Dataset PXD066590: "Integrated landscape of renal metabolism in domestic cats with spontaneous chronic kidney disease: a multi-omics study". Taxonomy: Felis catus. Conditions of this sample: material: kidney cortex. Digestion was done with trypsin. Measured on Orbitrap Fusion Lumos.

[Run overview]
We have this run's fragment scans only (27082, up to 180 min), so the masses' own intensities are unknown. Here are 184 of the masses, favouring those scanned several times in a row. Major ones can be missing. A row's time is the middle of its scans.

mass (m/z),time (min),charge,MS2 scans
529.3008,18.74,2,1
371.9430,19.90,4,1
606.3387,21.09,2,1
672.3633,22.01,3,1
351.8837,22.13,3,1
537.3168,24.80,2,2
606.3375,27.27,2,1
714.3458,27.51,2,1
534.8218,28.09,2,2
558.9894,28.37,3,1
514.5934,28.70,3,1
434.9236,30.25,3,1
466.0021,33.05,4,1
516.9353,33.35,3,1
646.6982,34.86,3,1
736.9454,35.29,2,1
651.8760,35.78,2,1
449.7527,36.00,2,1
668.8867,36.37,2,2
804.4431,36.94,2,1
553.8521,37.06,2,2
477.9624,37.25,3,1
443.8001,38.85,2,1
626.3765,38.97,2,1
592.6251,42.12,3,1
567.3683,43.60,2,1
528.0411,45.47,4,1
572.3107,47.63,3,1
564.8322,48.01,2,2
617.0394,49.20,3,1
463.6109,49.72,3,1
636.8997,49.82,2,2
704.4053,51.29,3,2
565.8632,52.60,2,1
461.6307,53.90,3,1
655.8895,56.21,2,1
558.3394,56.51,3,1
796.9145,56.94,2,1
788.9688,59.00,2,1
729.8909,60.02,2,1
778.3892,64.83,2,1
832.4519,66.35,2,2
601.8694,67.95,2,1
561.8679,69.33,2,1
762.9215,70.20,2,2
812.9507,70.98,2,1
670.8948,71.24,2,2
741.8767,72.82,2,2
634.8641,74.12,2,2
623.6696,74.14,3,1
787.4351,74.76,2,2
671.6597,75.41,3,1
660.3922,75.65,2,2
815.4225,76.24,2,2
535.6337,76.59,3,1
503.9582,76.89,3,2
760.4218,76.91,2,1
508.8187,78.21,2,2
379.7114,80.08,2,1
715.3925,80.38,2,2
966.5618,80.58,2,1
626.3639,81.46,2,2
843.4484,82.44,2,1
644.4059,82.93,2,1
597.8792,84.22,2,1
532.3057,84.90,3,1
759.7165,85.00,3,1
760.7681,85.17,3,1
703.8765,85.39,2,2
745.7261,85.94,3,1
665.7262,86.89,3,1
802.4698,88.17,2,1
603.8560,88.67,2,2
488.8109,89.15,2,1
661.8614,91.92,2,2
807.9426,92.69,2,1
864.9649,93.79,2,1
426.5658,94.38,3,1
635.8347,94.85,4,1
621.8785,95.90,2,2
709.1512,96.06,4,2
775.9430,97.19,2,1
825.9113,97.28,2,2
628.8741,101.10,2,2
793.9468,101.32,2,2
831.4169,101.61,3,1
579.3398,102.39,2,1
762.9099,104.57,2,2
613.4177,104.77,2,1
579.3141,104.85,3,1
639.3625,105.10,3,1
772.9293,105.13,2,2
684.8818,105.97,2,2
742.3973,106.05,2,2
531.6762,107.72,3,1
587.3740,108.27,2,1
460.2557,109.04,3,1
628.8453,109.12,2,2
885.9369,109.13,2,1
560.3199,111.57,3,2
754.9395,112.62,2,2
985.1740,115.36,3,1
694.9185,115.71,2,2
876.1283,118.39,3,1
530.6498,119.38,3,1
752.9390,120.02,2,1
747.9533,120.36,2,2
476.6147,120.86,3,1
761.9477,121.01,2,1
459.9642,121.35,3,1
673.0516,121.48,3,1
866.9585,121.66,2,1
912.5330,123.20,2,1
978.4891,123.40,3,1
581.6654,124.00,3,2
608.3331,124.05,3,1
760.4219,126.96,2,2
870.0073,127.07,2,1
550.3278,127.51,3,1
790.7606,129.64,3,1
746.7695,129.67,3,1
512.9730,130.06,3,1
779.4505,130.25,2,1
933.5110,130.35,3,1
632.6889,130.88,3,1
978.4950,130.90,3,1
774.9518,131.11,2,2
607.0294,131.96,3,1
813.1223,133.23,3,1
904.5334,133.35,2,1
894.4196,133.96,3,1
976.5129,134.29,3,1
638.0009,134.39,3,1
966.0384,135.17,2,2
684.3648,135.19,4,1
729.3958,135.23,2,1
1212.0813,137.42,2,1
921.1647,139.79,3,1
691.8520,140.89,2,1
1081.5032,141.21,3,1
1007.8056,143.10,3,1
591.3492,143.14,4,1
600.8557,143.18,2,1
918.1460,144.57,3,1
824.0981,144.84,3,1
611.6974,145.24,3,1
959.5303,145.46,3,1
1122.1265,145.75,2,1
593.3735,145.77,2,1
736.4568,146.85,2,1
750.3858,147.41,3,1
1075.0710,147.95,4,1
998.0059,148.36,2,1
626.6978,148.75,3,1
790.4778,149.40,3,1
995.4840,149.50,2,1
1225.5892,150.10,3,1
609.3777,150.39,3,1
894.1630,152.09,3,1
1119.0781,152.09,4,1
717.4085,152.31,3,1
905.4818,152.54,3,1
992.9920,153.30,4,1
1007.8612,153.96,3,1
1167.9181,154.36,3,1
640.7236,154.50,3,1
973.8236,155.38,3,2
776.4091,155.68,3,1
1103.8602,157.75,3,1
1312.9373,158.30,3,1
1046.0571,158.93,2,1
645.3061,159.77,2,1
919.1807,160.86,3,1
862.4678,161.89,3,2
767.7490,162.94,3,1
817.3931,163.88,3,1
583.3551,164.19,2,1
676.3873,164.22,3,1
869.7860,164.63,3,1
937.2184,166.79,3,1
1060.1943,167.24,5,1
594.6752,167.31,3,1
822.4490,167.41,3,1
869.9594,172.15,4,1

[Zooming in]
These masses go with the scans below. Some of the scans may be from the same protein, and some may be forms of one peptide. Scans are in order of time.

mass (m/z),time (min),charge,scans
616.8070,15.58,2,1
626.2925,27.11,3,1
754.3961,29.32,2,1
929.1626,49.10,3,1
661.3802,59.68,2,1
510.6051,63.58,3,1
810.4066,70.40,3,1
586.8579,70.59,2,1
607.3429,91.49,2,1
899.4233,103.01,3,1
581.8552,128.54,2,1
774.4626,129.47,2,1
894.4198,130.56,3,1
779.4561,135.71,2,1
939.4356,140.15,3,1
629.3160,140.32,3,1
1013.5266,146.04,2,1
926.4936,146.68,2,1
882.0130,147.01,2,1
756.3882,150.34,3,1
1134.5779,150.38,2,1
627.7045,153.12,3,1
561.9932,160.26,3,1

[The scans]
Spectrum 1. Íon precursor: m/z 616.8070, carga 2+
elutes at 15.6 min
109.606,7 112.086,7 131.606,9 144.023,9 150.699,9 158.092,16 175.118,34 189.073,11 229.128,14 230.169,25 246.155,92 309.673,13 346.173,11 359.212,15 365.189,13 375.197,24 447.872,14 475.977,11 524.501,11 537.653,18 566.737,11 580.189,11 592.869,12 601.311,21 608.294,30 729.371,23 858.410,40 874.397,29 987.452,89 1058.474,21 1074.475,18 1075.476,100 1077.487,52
Peak identities:
mz,ion
175.118,y1
246.155,y2
375.197,y3
874.397,y7
359.212,b1
601.311,b3
729.371,b4
858.410,b5
987.452,b6
158.092,y1-NH3
229.128,y2-NH3
608.294,precursor-NH3²⁺
112.086,R-NH3 immonium
230.169,cleaved tag
Suggested sequence: (+229.16)-ENQQEEAR (secure)

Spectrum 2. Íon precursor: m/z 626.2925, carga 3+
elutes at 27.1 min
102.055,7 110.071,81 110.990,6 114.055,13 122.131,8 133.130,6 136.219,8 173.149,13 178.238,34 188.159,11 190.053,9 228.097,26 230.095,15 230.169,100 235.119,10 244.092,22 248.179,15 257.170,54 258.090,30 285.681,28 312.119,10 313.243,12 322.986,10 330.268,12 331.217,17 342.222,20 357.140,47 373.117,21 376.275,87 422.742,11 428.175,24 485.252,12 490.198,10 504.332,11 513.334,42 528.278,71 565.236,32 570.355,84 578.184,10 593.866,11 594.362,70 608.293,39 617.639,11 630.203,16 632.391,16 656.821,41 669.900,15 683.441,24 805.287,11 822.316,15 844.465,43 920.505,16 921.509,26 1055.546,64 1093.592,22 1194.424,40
Peak identities:
mz,ion
376.275,y1
513.334,y2
257.170,y2²⁺
570.355,y3
285.681,y3²⁺
683.441,y4
342.222,y4²⁺
1055.546,y7
528.278,y7²⁺
608.293,y8²⁺
656.821,y9²⁺
114.055,b1
228.097,b2
357.140,b3
428.175,b4
565.236,b5
822.316,b7
1194.424,b10
805.287,b7-NH3
230.095,PC(+57.02)-CO internal
235.119,HP internal
244.092,NE internal
258.090,PC(+57.02) internal
373.117,PC(+57.02)D internal
630.203,PC(+57.02)PC(+57.02)D internal
102.055,E immonium
110.071,H immonium
230.169,cleaved tag
Suggested sequence: (+42.01)-ANEAHPC(+57.02)PC(+57.02)DIGHK(+229.16) (secure)

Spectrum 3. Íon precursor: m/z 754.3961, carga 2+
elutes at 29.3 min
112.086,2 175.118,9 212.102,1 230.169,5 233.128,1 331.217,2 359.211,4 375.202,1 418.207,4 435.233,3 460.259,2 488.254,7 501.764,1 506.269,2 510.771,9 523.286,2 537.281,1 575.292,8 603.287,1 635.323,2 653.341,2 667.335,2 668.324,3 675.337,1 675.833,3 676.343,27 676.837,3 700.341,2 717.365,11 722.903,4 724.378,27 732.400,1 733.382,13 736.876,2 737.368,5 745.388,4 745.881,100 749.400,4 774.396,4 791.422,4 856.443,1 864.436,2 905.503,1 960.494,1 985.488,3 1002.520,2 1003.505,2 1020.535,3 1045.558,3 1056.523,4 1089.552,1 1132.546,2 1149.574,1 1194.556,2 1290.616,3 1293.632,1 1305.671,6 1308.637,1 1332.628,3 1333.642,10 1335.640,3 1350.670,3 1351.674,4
Peak identities:
mz,ion
175.118,y1
435.233,y3
506.269,y4
717.365,y6
1020.535,y8
510.771,y8²⁺
1149.574,y9
575.292,y9²⁺
359.211,b1
488.254,b2
635.323,b3
791.422,b4
1002.520,b6
501.764,b6²⁺
537.281,b7²⁺
667.335,b9²⁺
418.207,y3-NH3
603.287,y5-NH3
700.341,y6-NH3
856.443,y7-NH3
1003.505,y8-NH3
1132.546,y9-NH3
774.396,b4-NH3
985.488,b6-NH3
1056.523,b7-NH3
331.217,a1
460.259,a2
745.388,precursor-H2O²⁺
745.881,precursor-NH3²⁺
212.102,PN internal
112.086,R-NH3 immonium
230.169,cleaved tag
Suggested sequence: (+229.16)-EEFRPNAPYR (secure)

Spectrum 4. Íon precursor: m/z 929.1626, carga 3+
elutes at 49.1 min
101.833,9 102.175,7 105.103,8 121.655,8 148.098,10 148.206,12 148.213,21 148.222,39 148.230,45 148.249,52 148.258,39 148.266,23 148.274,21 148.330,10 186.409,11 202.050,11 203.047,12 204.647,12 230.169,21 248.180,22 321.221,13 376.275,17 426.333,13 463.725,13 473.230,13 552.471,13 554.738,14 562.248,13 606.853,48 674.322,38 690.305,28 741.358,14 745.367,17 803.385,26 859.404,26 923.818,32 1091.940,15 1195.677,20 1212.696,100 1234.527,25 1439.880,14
Peak identities:
mz,ion
376.275,y1
1212.696,y8
606.853,y8²⁺
674.322,b4
745.367,b5
859.404,b6
1234.527,b9
1195.677,y8-NH3
230.169,cleaved tag
Suggested sequence: (+229.16)-NTNDANSC(+57.02)QIIIPQNQVNRK(+229.16) (probable)

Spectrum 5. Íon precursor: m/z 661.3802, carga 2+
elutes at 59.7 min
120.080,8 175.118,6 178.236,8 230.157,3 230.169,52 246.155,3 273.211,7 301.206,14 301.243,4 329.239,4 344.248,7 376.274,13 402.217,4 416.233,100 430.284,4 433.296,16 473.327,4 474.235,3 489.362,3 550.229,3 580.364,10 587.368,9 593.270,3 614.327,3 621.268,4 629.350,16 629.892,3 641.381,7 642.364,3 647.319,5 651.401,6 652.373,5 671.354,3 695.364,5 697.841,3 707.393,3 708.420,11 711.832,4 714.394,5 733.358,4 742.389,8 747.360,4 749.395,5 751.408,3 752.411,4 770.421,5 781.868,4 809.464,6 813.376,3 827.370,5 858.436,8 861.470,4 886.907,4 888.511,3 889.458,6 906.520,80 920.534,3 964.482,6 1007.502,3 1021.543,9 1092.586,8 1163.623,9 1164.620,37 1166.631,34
Peak identities:
mz,ion
376.274,y1
433.296,y2
580.364,y3
651.401,y4
708.420,y5
809.464,y6
906.520,y7
1021.543,y8
301.206,b1
416.233,b2
614.327,b4
671.354,b5
742.389,b6
889.458,b7
888.511,y7-H2O
273.211,a1
714.394,a6
652.373,precursor-H2O²⁺
474.235,PTGAF internal
120.080,F immonium
230.169,cleaved tag
Suggested sequence: (+229.16)-ADPTGAFGK(+229.16) (secure)

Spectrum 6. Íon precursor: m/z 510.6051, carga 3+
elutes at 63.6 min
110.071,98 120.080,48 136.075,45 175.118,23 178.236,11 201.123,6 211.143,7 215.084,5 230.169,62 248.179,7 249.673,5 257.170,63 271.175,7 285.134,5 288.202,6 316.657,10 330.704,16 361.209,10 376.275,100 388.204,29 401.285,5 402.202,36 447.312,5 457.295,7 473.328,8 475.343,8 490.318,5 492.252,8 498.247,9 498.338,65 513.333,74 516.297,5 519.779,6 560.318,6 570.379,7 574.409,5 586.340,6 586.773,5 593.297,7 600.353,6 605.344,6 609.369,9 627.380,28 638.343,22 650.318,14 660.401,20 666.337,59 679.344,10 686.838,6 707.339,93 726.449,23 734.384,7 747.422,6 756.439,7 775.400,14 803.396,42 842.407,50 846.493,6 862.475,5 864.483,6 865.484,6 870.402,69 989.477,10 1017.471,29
Peak identities:
mz,ion
376.275,y1
513.333,y2
257.170,y2²⁺
660.401,y3
330.704,y3²⁺
519.779,y7²⁺
361.209,b1
492.252,b2
593.297,b3
650.318,b4
707.339,b5
870.402,b6
1017.471,b7
679.344,a5
842.407,a6
989.477,a7
285.134,FH internal
110.071,H immonium
120.080,F immonium
136.075,Y immonium
230.169,cleaved tag
Suggested sequence: (+229.16)-MMTGGYFHK(+229.16) (secure)

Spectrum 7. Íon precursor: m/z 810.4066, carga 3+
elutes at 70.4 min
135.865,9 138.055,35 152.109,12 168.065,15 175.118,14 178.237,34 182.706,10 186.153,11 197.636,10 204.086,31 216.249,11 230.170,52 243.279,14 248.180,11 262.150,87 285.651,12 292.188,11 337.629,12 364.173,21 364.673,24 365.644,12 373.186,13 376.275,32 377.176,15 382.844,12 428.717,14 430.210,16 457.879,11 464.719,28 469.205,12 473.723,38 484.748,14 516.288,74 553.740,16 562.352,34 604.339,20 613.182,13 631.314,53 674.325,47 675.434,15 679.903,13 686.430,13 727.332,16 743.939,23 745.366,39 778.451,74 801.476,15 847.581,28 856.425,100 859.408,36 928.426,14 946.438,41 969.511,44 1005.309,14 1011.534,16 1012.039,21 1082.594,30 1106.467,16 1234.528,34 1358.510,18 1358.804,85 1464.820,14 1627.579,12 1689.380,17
Against scan 4, the neutral mass is about 356.27 Da lighter. The peaks in common include scan 4's b4, b5, b6 and b9. Shifted by that mass, divided by the ion's charge: scan 4's y8 to 856.425 (y7 here), y8²⁺ to 428.717 (y7²⁺ here).
Peak identities:
mz,ion
175.118,y1
516.288,y4
631.314,y5
856.425,y7
428.717,y7²⁺
969.511,y8
1082.594,y9
674.325,b4
745.366,b5
859.408,b6
946.438,b7
1106.467,b8
1234.528,b9
928.426,b7-H2O
469.205,PQN(+0.98)Q internal
230.170,cleaved tag
Suggested sequence: (+229.16)-NTNDANSC(+57.02)QIIIPQN(+0.98)QVNR (probable)

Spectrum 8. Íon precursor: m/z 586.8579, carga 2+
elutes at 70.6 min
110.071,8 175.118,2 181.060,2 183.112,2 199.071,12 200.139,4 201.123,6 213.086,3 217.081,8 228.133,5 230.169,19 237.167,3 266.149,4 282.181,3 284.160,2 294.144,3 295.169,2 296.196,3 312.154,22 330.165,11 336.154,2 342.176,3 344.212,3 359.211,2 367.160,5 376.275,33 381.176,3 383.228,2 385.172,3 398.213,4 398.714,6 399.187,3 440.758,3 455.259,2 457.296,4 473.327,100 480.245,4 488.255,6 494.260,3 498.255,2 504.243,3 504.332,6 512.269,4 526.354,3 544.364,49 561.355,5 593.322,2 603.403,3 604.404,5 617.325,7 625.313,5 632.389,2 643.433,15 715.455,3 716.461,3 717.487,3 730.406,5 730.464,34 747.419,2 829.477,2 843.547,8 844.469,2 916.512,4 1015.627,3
Peak identities:
mz,ion
376.275,y1
473.327,y2
544.364,y3
643.433,y4
730.464,y5
843.547,y6
217.081,b2
330.165,b3
526.354,y3-H2O
199.071,b2-H2O
312.154,b3-H2O
512.269,b5-H2O
183.112,SL-H2O internal
201.123,SL internal
230.169,cleaved tag
Suggested sequence: ESLLSVAPK(+229.16) (secure)

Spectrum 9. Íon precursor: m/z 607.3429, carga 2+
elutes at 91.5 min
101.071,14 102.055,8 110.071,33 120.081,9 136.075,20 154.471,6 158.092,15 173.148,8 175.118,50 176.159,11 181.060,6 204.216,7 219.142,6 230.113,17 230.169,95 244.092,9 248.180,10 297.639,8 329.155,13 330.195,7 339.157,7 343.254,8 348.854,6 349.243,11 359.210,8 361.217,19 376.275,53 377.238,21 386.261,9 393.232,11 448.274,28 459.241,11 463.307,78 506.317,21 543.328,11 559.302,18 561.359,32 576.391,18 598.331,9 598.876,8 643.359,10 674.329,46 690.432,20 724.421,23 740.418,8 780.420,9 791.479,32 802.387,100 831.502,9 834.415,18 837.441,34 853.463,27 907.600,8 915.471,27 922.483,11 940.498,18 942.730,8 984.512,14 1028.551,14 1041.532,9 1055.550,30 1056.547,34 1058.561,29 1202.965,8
Peak identities:
mz,ion
175.118,y1
361.217,y3
837.441,y7
377.238,b1
448.274,b2
561.359,b3
724.421,b4
853.463,b5
940.498,b6
158.092,y1-NH3
922.483,b6-H2O
349.243,a1
598.331,precursor-H2O²⁺
102.055,E immonium
120.081,F immonium
136.075,Y immonium
230.169,cleaved tag
Suggested sequence: (+229.16)-FAIYESVR (secure)
Probably mixed in: (+229.16)-SNQDQILTNLSK(+229.16)/3 at m/z 607.02, with y1 376.275, y2 463.307, b3 559.302, y3 576.391, b4 674.329, y4 690.432, y5 791.479, b5 802.387, b6 915.471, b7 1028.551

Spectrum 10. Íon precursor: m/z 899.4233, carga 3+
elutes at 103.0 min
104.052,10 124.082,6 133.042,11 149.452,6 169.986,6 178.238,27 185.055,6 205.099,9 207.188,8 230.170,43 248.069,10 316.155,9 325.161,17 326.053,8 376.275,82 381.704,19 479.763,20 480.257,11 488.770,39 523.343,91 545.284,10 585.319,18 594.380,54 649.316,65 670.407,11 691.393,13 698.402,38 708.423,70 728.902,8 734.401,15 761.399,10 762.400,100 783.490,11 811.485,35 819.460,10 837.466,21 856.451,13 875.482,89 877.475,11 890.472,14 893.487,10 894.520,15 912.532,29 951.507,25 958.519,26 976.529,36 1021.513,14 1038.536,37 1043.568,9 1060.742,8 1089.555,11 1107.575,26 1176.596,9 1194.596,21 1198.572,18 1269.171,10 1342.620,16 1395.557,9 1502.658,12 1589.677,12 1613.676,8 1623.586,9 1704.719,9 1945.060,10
Peak identities:
mz,ion
376.275,y1
523.343,y2
594.380,y3
708.423,y4
837.466,y5
951.507,y6
1038.536,y7
1198.572,y8
1342.620,y10
1502.658,y11
1589.677,y12
649.316,b4
762.400,b5
875.482,b6
976.529,b7
1107.575,b8
1194.596,b9
691.393,y4-NH3
819.460,y5-H2O
1021.513,y7-NH3
585.319,b4-CH4SO
698.402,b5-CH4SO
811.485,b6-CH4SO
912.532,b7-CH4SO
958.519,b7-H2O
1043.568,b8-CH4SO
1089.555,b8-H2O
1176.596,b9-H2O
734.401,a5
248.069,SC(+57.02) internal
104.052,M immonium
133.042,C(cam) immonium
230.170,cleaved tag
Suggested sequence: (+229.16)-GM(+15.99)SQLITMSC(+57.02)GSC(+57.02)SNENAFK(+229.16) (secure)

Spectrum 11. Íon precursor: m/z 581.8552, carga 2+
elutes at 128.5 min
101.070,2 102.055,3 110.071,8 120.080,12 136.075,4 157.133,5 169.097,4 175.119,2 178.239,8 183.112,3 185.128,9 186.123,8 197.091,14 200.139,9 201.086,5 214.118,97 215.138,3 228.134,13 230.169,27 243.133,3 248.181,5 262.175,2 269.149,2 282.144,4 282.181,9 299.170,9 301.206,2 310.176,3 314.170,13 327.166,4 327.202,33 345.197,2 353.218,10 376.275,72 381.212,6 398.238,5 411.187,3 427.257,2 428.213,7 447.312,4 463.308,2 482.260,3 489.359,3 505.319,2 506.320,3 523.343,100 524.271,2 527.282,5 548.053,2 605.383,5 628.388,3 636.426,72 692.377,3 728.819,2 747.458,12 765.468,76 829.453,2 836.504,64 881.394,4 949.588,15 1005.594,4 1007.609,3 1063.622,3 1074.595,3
Peak identities:
mz,ion
376.275,y1
523.343,y2
636.426,y3
765.468,y4
836.504,y5
949.588,y6
1063.622,y7
214.118,b2
327.202,b3
398.238,b4
527.282,b5
506.320,y2-NH3
747.458,y4-H2O
197.091,b2-NH3
310.176,b3-NH3
381.212,b4-NH3
186.123,a2
157.133,LA-CO internal
185.128,LA internal
200.139,NL-CO internal
201.086,AE internal
215.138,EL-CO internal
228.134,NL internal
243.133,EL internal
299.170,NLA internal
314.170,LAE internal
427.257,LAEL internal
428.213,NLAE internal
102.055,E immonium
120.080,F immonium
230.169,cleaved tag
Suggested sequence: VNLAELFK(+229.16) (secure)

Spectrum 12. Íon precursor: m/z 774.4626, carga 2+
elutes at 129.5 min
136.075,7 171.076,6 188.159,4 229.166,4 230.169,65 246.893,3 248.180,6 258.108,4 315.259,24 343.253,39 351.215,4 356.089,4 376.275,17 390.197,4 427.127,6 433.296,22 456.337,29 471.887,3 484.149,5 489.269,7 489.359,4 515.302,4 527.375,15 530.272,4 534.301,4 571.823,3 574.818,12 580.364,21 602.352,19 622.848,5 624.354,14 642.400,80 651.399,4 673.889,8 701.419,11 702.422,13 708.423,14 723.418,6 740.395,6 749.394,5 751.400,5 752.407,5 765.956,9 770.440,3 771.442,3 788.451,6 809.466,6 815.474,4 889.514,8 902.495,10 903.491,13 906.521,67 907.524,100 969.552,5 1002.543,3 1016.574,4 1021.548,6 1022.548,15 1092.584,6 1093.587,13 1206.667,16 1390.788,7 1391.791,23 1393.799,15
Relative to scan 5, this peptide measures about 226.16 Da heavier. Shared peaks include that scan's y1, y2, y3, y4, y5, y6, y7 and y8. Shifted by that mass: scan 5's b1 to 527.375 (b3 here), b2 to 642.400 (b4 here).
Peak identities:
mz,ion
376.275,y1
433.296,y2
580.364,y3
651.399,y4
708.423,y5
809.466,y6
906.521,y7
1021.548,y8
1092.584,y9
343.253,b1
456.337,b2
527.375,b3
642.400,b4
315.259,a1
230.169,cleaved tag
Suggested sequence: (+229.16)-LLADPTGAFGK(+229.16) (secure)

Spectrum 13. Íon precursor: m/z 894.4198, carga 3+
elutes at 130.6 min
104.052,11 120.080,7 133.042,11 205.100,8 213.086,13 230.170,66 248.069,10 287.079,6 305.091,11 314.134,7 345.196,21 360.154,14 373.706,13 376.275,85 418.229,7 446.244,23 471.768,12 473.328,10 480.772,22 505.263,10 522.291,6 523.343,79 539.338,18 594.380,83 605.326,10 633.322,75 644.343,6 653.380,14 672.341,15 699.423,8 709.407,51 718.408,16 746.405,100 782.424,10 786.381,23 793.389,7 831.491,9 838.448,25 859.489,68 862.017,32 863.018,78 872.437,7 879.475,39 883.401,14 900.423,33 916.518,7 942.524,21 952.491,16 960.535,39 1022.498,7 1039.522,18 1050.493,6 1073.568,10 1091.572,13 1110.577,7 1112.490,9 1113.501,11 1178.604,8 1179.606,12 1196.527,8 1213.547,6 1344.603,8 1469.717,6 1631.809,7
Relative to scan 10, the neutral mass is about 15.01 Da lighter. Shared peaks include scan 10's y1, y2 and y3.
Peak identities:
mz,ion
376.275,y1
523.343,y2
594.380,y3
709.407,y4
838.448,y5
952.491,y6
1039.522,y7
418.229,b2
505.263,b3
633.322,b4
746.405,b5
859.489,b6
960.535,b7
1091.572,b8
1178.604,b9
1022.498,y7-NH3
942.524,b7-H2O
1073.568,b8-H2O
605.326,a4
718.408,a5
831.491,a6
248.069,SC(+57.02) internal
287.079,SC(+57.02)G-H2O internal
305.091,SC(+57.02)G internal
104.052,M immonium
120.080,F immonium
133.042,C(cam) immonium
230.170,cleaved tag
Suggested sequence: (+229.16)-GMSQLITMSC(+57.02)GSC(+57.02)SNEN(+0.98)AFK(+229.16) (secure)

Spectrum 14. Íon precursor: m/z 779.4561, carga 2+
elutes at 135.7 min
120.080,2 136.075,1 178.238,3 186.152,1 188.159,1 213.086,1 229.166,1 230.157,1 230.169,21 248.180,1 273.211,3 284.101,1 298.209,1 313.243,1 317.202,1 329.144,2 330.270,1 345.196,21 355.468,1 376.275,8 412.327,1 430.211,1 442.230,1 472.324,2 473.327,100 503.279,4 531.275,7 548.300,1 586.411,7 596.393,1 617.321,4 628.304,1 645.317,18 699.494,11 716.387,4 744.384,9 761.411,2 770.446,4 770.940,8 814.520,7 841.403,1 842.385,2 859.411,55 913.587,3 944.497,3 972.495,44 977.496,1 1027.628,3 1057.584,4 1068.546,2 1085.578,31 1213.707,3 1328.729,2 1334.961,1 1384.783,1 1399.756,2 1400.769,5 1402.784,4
Peak identities:
mz,ion
376.275,y1
473.327,y2
586.411,y3
699.494,y4
814.520,y5
913.587,y6
1027.628,y7
1213.707,y8
345.196,b1
531.275,b2
645.317,b3
744.384,b4
859.411,b5
972.495,b6
1085.578,b7
841.403,b5-H2O
842.385,b5-NH3
1068.546,b7-NH3
317.202,a1
503.279,a2
617.321,a3
716.387,a4
944.497,a6
1057.584,a7
770.446,precursor-H2O²⁺
770.940,precursor-NH3²⁺
329.144,NVD internal
442.230,NVDL internal
230.169,cleaved tag
Suggested sequence: (+229.16)-DWNVDLIPK(+229.16) (secure)

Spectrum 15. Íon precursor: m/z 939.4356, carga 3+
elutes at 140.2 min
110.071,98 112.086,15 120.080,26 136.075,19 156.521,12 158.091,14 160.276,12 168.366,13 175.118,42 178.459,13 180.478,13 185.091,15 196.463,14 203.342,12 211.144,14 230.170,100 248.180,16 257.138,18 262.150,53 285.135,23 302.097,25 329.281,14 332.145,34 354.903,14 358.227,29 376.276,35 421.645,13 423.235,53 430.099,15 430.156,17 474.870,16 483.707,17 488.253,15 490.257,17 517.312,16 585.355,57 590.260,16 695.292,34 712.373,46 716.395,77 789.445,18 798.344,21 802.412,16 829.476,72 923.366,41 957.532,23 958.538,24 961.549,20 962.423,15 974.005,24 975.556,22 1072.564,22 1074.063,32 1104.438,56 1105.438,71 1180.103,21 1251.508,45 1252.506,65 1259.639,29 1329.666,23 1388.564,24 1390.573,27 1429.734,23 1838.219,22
Peak identities:
mz,ion
175.118,y1
262.150,y2
1104.438,y8
1251.508,y9
1388.564,y10
358.227,b1
585.355,b3
716.395,b4
829.476,b5
957.532,b6
1072.564,b7
1329.666,b10
158.091,y1-NH3
302.097,N(+0.98)AD internal
430.156,QN(+0.98)AD internal
110.071,H immonium
112.086,R-NH3 immonium
120.080,F immonium
136.075,Y immonium
230.170,cleaved tag
958.538,b6 13C
1105.438,y8 13C
1252.506,y9 13C
Suggested sequence: (+229.16)-QLNMIQN(+0.98)ADAVHFFC(+57.02)NYEESR (probable)

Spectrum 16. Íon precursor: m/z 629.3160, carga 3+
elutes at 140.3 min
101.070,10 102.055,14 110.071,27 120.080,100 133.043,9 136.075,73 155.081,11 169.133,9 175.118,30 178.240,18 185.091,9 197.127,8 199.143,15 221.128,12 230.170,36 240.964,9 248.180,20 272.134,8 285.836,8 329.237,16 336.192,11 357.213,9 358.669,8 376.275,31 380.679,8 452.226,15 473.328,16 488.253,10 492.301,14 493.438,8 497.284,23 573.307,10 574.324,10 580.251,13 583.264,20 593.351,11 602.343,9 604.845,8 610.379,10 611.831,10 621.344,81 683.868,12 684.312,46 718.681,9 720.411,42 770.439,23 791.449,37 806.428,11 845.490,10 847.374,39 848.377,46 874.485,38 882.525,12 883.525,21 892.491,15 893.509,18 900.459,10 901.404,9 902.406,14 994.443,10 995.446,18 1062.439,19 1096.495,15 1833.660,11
Peak identities:
mz,ion
175.118,y1
452.226,y3
583.264,y4
684.312,y5
847.374,y6
994.443,y7
329.237,b1
492.301,b2
621.344,b3
720.411,b4
791.449,b5
892.491,b6
272.134,y2-NH3
874.485,b6-H2O
593.351,a3
102.055,E immonium
120.080,F immonium
136.075,Y immonium
230.170,cleaved tag
Suggested sequence: (+229.16)-VYEVATFYTMYNR (secure)

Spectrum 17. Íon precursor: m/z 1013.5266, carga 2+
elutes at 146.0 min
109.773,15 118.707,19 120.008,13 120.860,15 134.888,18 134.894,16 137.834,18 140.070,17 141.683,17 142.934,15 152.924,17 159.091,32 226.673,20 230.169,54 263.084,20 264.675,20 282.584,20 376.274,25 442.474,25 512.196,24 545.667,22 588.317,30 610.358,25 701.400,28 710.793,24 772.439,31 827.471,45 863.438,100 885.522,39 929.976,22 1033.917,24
Peak identities:
mz,ion
863.438,y8
588.317,b4
701.400,b5
772.439,b6
885.522,b7
230.169,cleaved tag
Suggested sequence: (+229.16)-SDGVLALYN(+0.98)GLSASLC(+57.02)R (favoured)

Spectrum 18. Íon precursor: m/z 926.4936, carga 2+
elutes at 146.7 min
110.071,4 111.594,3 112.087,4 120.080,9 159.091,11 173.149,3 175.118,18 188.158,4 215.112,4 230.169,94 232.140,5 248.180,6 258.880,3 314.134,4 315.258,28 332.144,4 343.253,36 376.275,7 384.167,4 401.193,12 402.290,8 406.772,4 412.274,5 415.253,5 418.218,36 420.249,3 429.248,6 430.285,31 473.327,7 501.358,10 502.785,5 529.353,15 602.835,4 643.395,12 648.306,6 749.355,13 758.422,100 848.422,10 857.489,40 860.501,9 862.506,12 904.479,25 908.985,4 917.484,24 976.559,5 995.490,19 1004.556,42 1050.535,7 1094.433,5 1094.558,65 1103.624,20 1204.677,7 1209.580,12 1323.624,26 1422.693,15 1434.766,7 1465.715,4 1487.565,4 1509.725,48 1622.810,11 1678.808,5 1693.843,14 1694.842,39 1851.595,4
Peak identities:
mz,ion
175.118,y1
232.140,y2
418.218,y3
648.306,y5
749.355,y6
848.422,y7
995.490,y8
1094.558,y9
1209.580,y10
1323.624,y11
1422.693,y12
1509.725,y13
343.253,b1
430.285,b2
529.353,b3
643.395,b4
758.422,b5
857.489,b6
1004.556,b7
1103.624,b8
1204.677,b9
1434.766,b11
215.112,y2-NH3
401.193,y3-NH3
412.274,b2-H2O
315.258,a1
402.290,a2
501.358,a3
976.559,a7
917.484,precursor-H2O²⁺
314.134,TTE-H2O internal
332.144,TTE internal
112.087,R-NH3 immonium
120.080,F immonium
159.091,W immonium
230.169,cleaved tag
Suggested sequence: (+229.16)-LSVNDVFVTTEWGR (secure)

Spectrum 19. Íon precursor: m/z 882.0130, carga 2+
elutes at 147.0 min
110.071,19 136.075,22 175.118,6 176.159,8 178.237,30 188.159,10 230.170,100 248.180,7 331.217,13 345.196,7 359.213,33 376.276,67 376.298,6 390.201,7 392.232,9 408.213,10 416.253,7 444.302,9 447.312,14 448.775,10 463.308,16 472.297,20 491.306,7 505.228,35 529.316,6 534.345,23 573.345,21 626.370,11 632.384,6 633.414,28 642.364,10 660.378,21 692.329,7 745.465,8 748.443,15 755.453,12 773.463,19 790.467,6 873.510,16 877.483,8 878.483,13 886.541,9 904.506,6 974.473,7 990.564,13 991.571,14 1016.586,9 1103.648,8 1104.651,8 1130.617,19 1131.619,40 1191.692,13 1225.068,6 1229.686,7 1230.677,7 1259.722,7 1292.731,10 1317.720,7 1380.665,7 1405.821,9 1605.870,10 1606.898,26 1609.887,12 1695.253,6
Peak identities:
mz,ion
376.276,y1
447.312,y2
534.345,y3
633.414,y4
748.443,y5
877.483,y6
990.564,y7
1103.648,y8
359.213,b1
472.297,b2
573.345,b3
660.378,b4
773.463,b5
886.541,b6
1130.617,b8
1229.686,b9
642.364,b4-H2O
755.453,b5-H2O
331.217,a1
444.302,a2
632.384,a4
745.465,a5
873.510,precursor-NH3²⁺
230.170,cleaved tag
991.571,y7 13C
1104.651,y8 13C
Suggested sequence: (+229.16)-ELTSLLEDVSAK(+229.16) (secure)

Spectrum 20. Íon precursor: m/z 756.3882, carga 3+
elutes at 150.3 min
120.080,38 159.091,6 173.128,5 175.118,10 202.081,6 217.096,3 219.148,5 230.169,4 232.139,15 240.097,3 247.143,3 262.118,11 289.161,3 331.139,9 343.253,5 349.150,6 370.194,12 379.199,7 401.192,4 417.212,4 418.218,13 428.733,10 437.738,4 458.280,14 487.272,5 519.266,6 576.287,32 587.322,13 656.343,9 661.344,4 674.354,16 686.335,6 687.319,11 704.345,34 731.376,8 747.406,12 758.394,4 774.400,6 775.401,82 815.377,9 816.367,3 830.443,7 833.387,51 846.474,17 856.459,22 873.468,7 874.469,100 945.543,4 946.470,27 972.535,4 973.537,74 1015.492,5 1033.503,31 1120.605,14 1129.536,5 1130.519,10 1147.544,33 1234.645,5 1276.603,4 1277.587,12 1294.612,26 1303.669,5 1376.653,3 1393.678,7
Peak identities:
mz,ion
175.118,y1
232.139,y2
418.218,y3
519.266,y4
576.287,y5
704.345,y6
833.387,y7
946.470,y8
1033.503,y9
1147.544,y10
1294.612,y11
1393.678,y12
343.253,b1
458.280,b2
587.322,b3
674.354,b4
775.401,b5
874.469,b6
973.537,b7
1120.605,b8
1234.645,b9
401.192,y3-NH3
686.335,y6-H2O
687.319,y6-NH3
815.377,y7-H2O
816.367,y7-NH3
1015.492,y9-H2O
1129.536,y10-H2O
1130.519,y10-NH3
1276.603,y11-H2O
1277.587,y11-NH3
1376.653,y12-NH3
656.343,b4-H2O
856.459,b6-H2O
1303.669,b10-H2O
747.406,a5
846.474,a6
945.543,a7
202.081,NS internal
219.148,VF-CO internal
247.143,VF internal
262.118,FN internal
331.139,FNS-H2O internal
349.150,FNS internal
120.080,F immonium
159.091,W immonium
230.169,cleaved tag
Suggested sequence: (+229.16)-LDESTVVFNSLEQGTWGR (secure)

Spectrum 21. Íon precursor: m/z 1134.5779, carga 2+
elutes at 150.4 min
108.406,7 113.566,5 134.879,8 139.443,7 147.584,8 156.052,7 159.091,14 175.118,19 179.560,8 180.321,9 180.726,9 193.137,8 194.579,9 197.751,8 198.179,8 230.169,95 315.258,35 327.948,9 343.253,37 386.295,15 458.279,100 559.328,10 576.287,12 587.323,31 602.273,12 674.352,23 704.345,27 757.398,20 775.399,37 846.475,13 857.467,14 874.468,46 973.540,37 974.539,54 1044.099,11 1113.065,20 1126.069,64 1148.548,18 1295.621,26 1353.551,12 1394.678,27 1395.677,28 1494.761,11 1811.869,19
Peak identities:
mz,ion
175.118,y1
576.287,y5
704.345,y6
343.253,b1
458.279,b2
587.323,b3
674.352,b4
775.399,b5
874.468,b6
973.540,b7
315.258,a1
559.328,a3
846.475,a6
159.091,W immonium
230.169,cleaved tag
974.539,b7 13C
Suggested sequence: (+229.16)-LDESTVVFNSLEQGTWGR isolated at M+1 (probable)

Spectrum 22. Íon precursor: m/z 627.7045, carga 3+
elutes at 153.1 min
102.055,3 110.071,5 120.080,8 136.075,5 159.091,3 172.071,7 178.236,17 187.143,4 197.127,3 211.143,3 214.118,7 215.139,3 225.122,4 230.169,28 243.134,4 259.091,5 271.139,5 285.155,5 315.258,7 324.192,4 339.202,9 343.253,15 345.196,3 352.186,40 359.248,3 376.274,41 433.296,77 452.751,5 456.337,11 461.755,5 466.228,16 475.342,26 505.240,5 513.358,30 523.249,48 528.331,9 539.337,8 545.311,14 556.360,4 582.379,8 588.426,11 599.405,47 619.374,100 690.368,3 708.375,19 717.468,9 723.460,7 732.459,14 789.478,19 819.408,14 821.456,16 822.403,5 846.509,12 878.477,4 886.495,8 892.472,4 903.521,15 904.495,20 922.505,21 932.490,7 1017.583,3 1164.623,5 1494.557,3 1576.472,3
Peak identities:
mz,ion
376.274,y1
475.342,y2
588.426,y3
717.468,y4
846.509,y5
343.253,b1
545.311,b3
708.375,b4
821.456,b5
922.505,b6
1164.623,b8
359.248,y1-NH3
690.368,b4-H2O
904.495,b6-H2O
1017.583,b7-H2O
315.258,a1
102.055,E immonium
136.075,Y immonium
230.169,cleaved tag
Suggested sequence: (+229.16)-LSDYLTIEELVK(+229.16) (secure)

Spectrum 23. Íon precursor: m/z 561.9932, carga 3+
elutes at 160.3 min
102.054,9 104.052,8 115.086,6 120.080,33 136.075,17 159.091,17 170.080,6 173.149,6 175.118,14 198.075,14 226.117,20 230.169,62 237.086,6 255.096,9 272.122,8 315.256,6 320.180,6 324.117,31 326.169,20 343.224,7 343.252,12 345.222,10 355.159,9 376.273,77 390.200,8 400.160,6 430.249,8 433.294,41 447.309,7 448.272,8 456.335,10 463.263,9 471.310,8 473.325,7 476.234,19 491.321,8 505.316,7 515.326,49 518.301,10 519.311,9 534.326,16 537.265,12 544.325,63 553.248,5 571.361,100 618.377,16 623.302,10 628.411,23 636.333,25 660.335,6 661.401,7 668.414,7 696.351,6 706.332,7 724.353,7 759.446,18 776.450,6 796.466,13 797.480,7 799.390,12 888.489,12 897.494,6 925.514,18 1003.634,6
Peak identities:
mz,ion
175.118,y1
345.222,y3
515.326,y5
628.411,y6
759.446,y7
888.489,y8
343.252,b1
456.335,b2
571.361,b3
668.414,b4
796.466,b5
925.514,b6
315.256,a1
326.169,LDP internal
355.159,PQE internal
102.054,E immonium
104.052,M immonium
230.169,cleaved tag
Suggested sequence: (+229.16)-LLDPQEMLGLLGR (secure)

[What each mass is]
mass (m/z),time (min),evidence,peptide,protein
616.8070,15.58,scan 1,(+229.16)-ENQQEEAR,ABAT
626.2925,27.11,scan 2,(+42.01)-ANEAHPC(+57.02)PC(+57.02)DIGHK(+229.16),CMBL
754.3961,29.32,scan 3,(+229.16)-EEFRPNAPYR,ABAT
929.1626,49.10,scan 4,(+229.16)-NTNDANSC(+57.02)QIIIPQNQVNRK(+229.16),GDI2
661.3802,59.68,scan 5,(+229.16)-ADPTGAFGK(+229.16),Peroxiredoxin-5 (A0ABI7YRC6)
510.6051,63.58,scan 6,(+229.16)-MMTGGYFHK(+229.16),ABAT
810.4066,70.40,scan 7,(+229.16)-NTNDANSC(+57.02)QIIIPQN(+0.98)QVNR,GDI2
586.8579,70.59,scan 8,ESLLSVAPK(+229.16),ABAT
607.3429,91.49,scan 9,(+229.16)-FAIYESVR,MRPL12
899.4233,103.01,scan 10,(+229.16)-GM(+15.99)SQLITMSC(+57.02)GSC(+57.02)SNENAFK(+229.16),ABAT
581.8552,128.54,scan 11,VNLAELFK(+229.16),Peroxiredoxin-5 (A0ABI7YRC6)
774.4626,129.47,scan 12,(+229.16)-LLADPTGAFGK(+229.16),Peroxiredoxin-5 (A0ABI7YRC6)
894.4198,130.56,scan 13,(+229.16)-GMSQLITMSC(+57.02)GSC(+57.02)SNEN(+0.98)AFK(+229.16),ABAT
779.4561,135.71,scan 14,(+229.16)-DWNVDLIPK(+229.16),GDI2
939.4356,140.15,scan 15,(+229.16)-QLNMIQN(+0.98)ADAVHFFC(+57.02)NYEESR,ABAT
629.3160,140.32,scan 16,(+229.16)-VYEVATFYTMYNR,NDUFV2
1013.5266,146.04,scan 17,(+229.16)-SDGVLALYN(+0.98)GLSASLC(+57.02)R (uncertain),"MRPL12, if the peptide is right"
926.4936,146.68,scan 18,(+229.16)-LSVNDVFVTTEWGR,Peroxiredoxin-5 (A0ABI7YRC6)
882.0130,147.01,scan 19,(+229.16)-ELTSLLEDVSAK(+229.16),AFM
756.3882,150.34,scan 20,(+229.16)-LDESTVVFNSLEQGTWGR,Galectin (A0ABI8AAP9)
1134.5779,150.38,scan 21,(+229.16)-LDESTVVFNSLEQGTWGR isolated at M+1,Galectin (A0ABI8AAP9)
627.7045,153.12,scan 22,(+229.16)-LSDYLTIEELVK(+229.16),FUCA2
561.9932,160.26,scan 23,(+229.16)-LLDPQEMLGLLGR,FDXR

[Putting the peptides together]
- Scans 1, 3, 6, 8, 10, 13 and 15: 6 peptides of 4-aminobutyrate aminotransferase, mitochondrial (ABAT, A0ABI7WQ92). These scans cover residues 61-81, 145-173, 261-268 and 359-377 of its 500 residues.
- Scans 4, 7 and 14: 3 peptides of Rab GDP dissociation inhibitor (GDI2, A0ABI7Y7N5). These scans cover residues 71-79 and 310-329 of its 445 residues.
- Scans 5, 11, 12 and 18: 4 peptides of Peroxiredoxin-5 (A0ABI7YRC6). These scans cover residues 22-29, 72-85 and 95-105 of its 160 residues.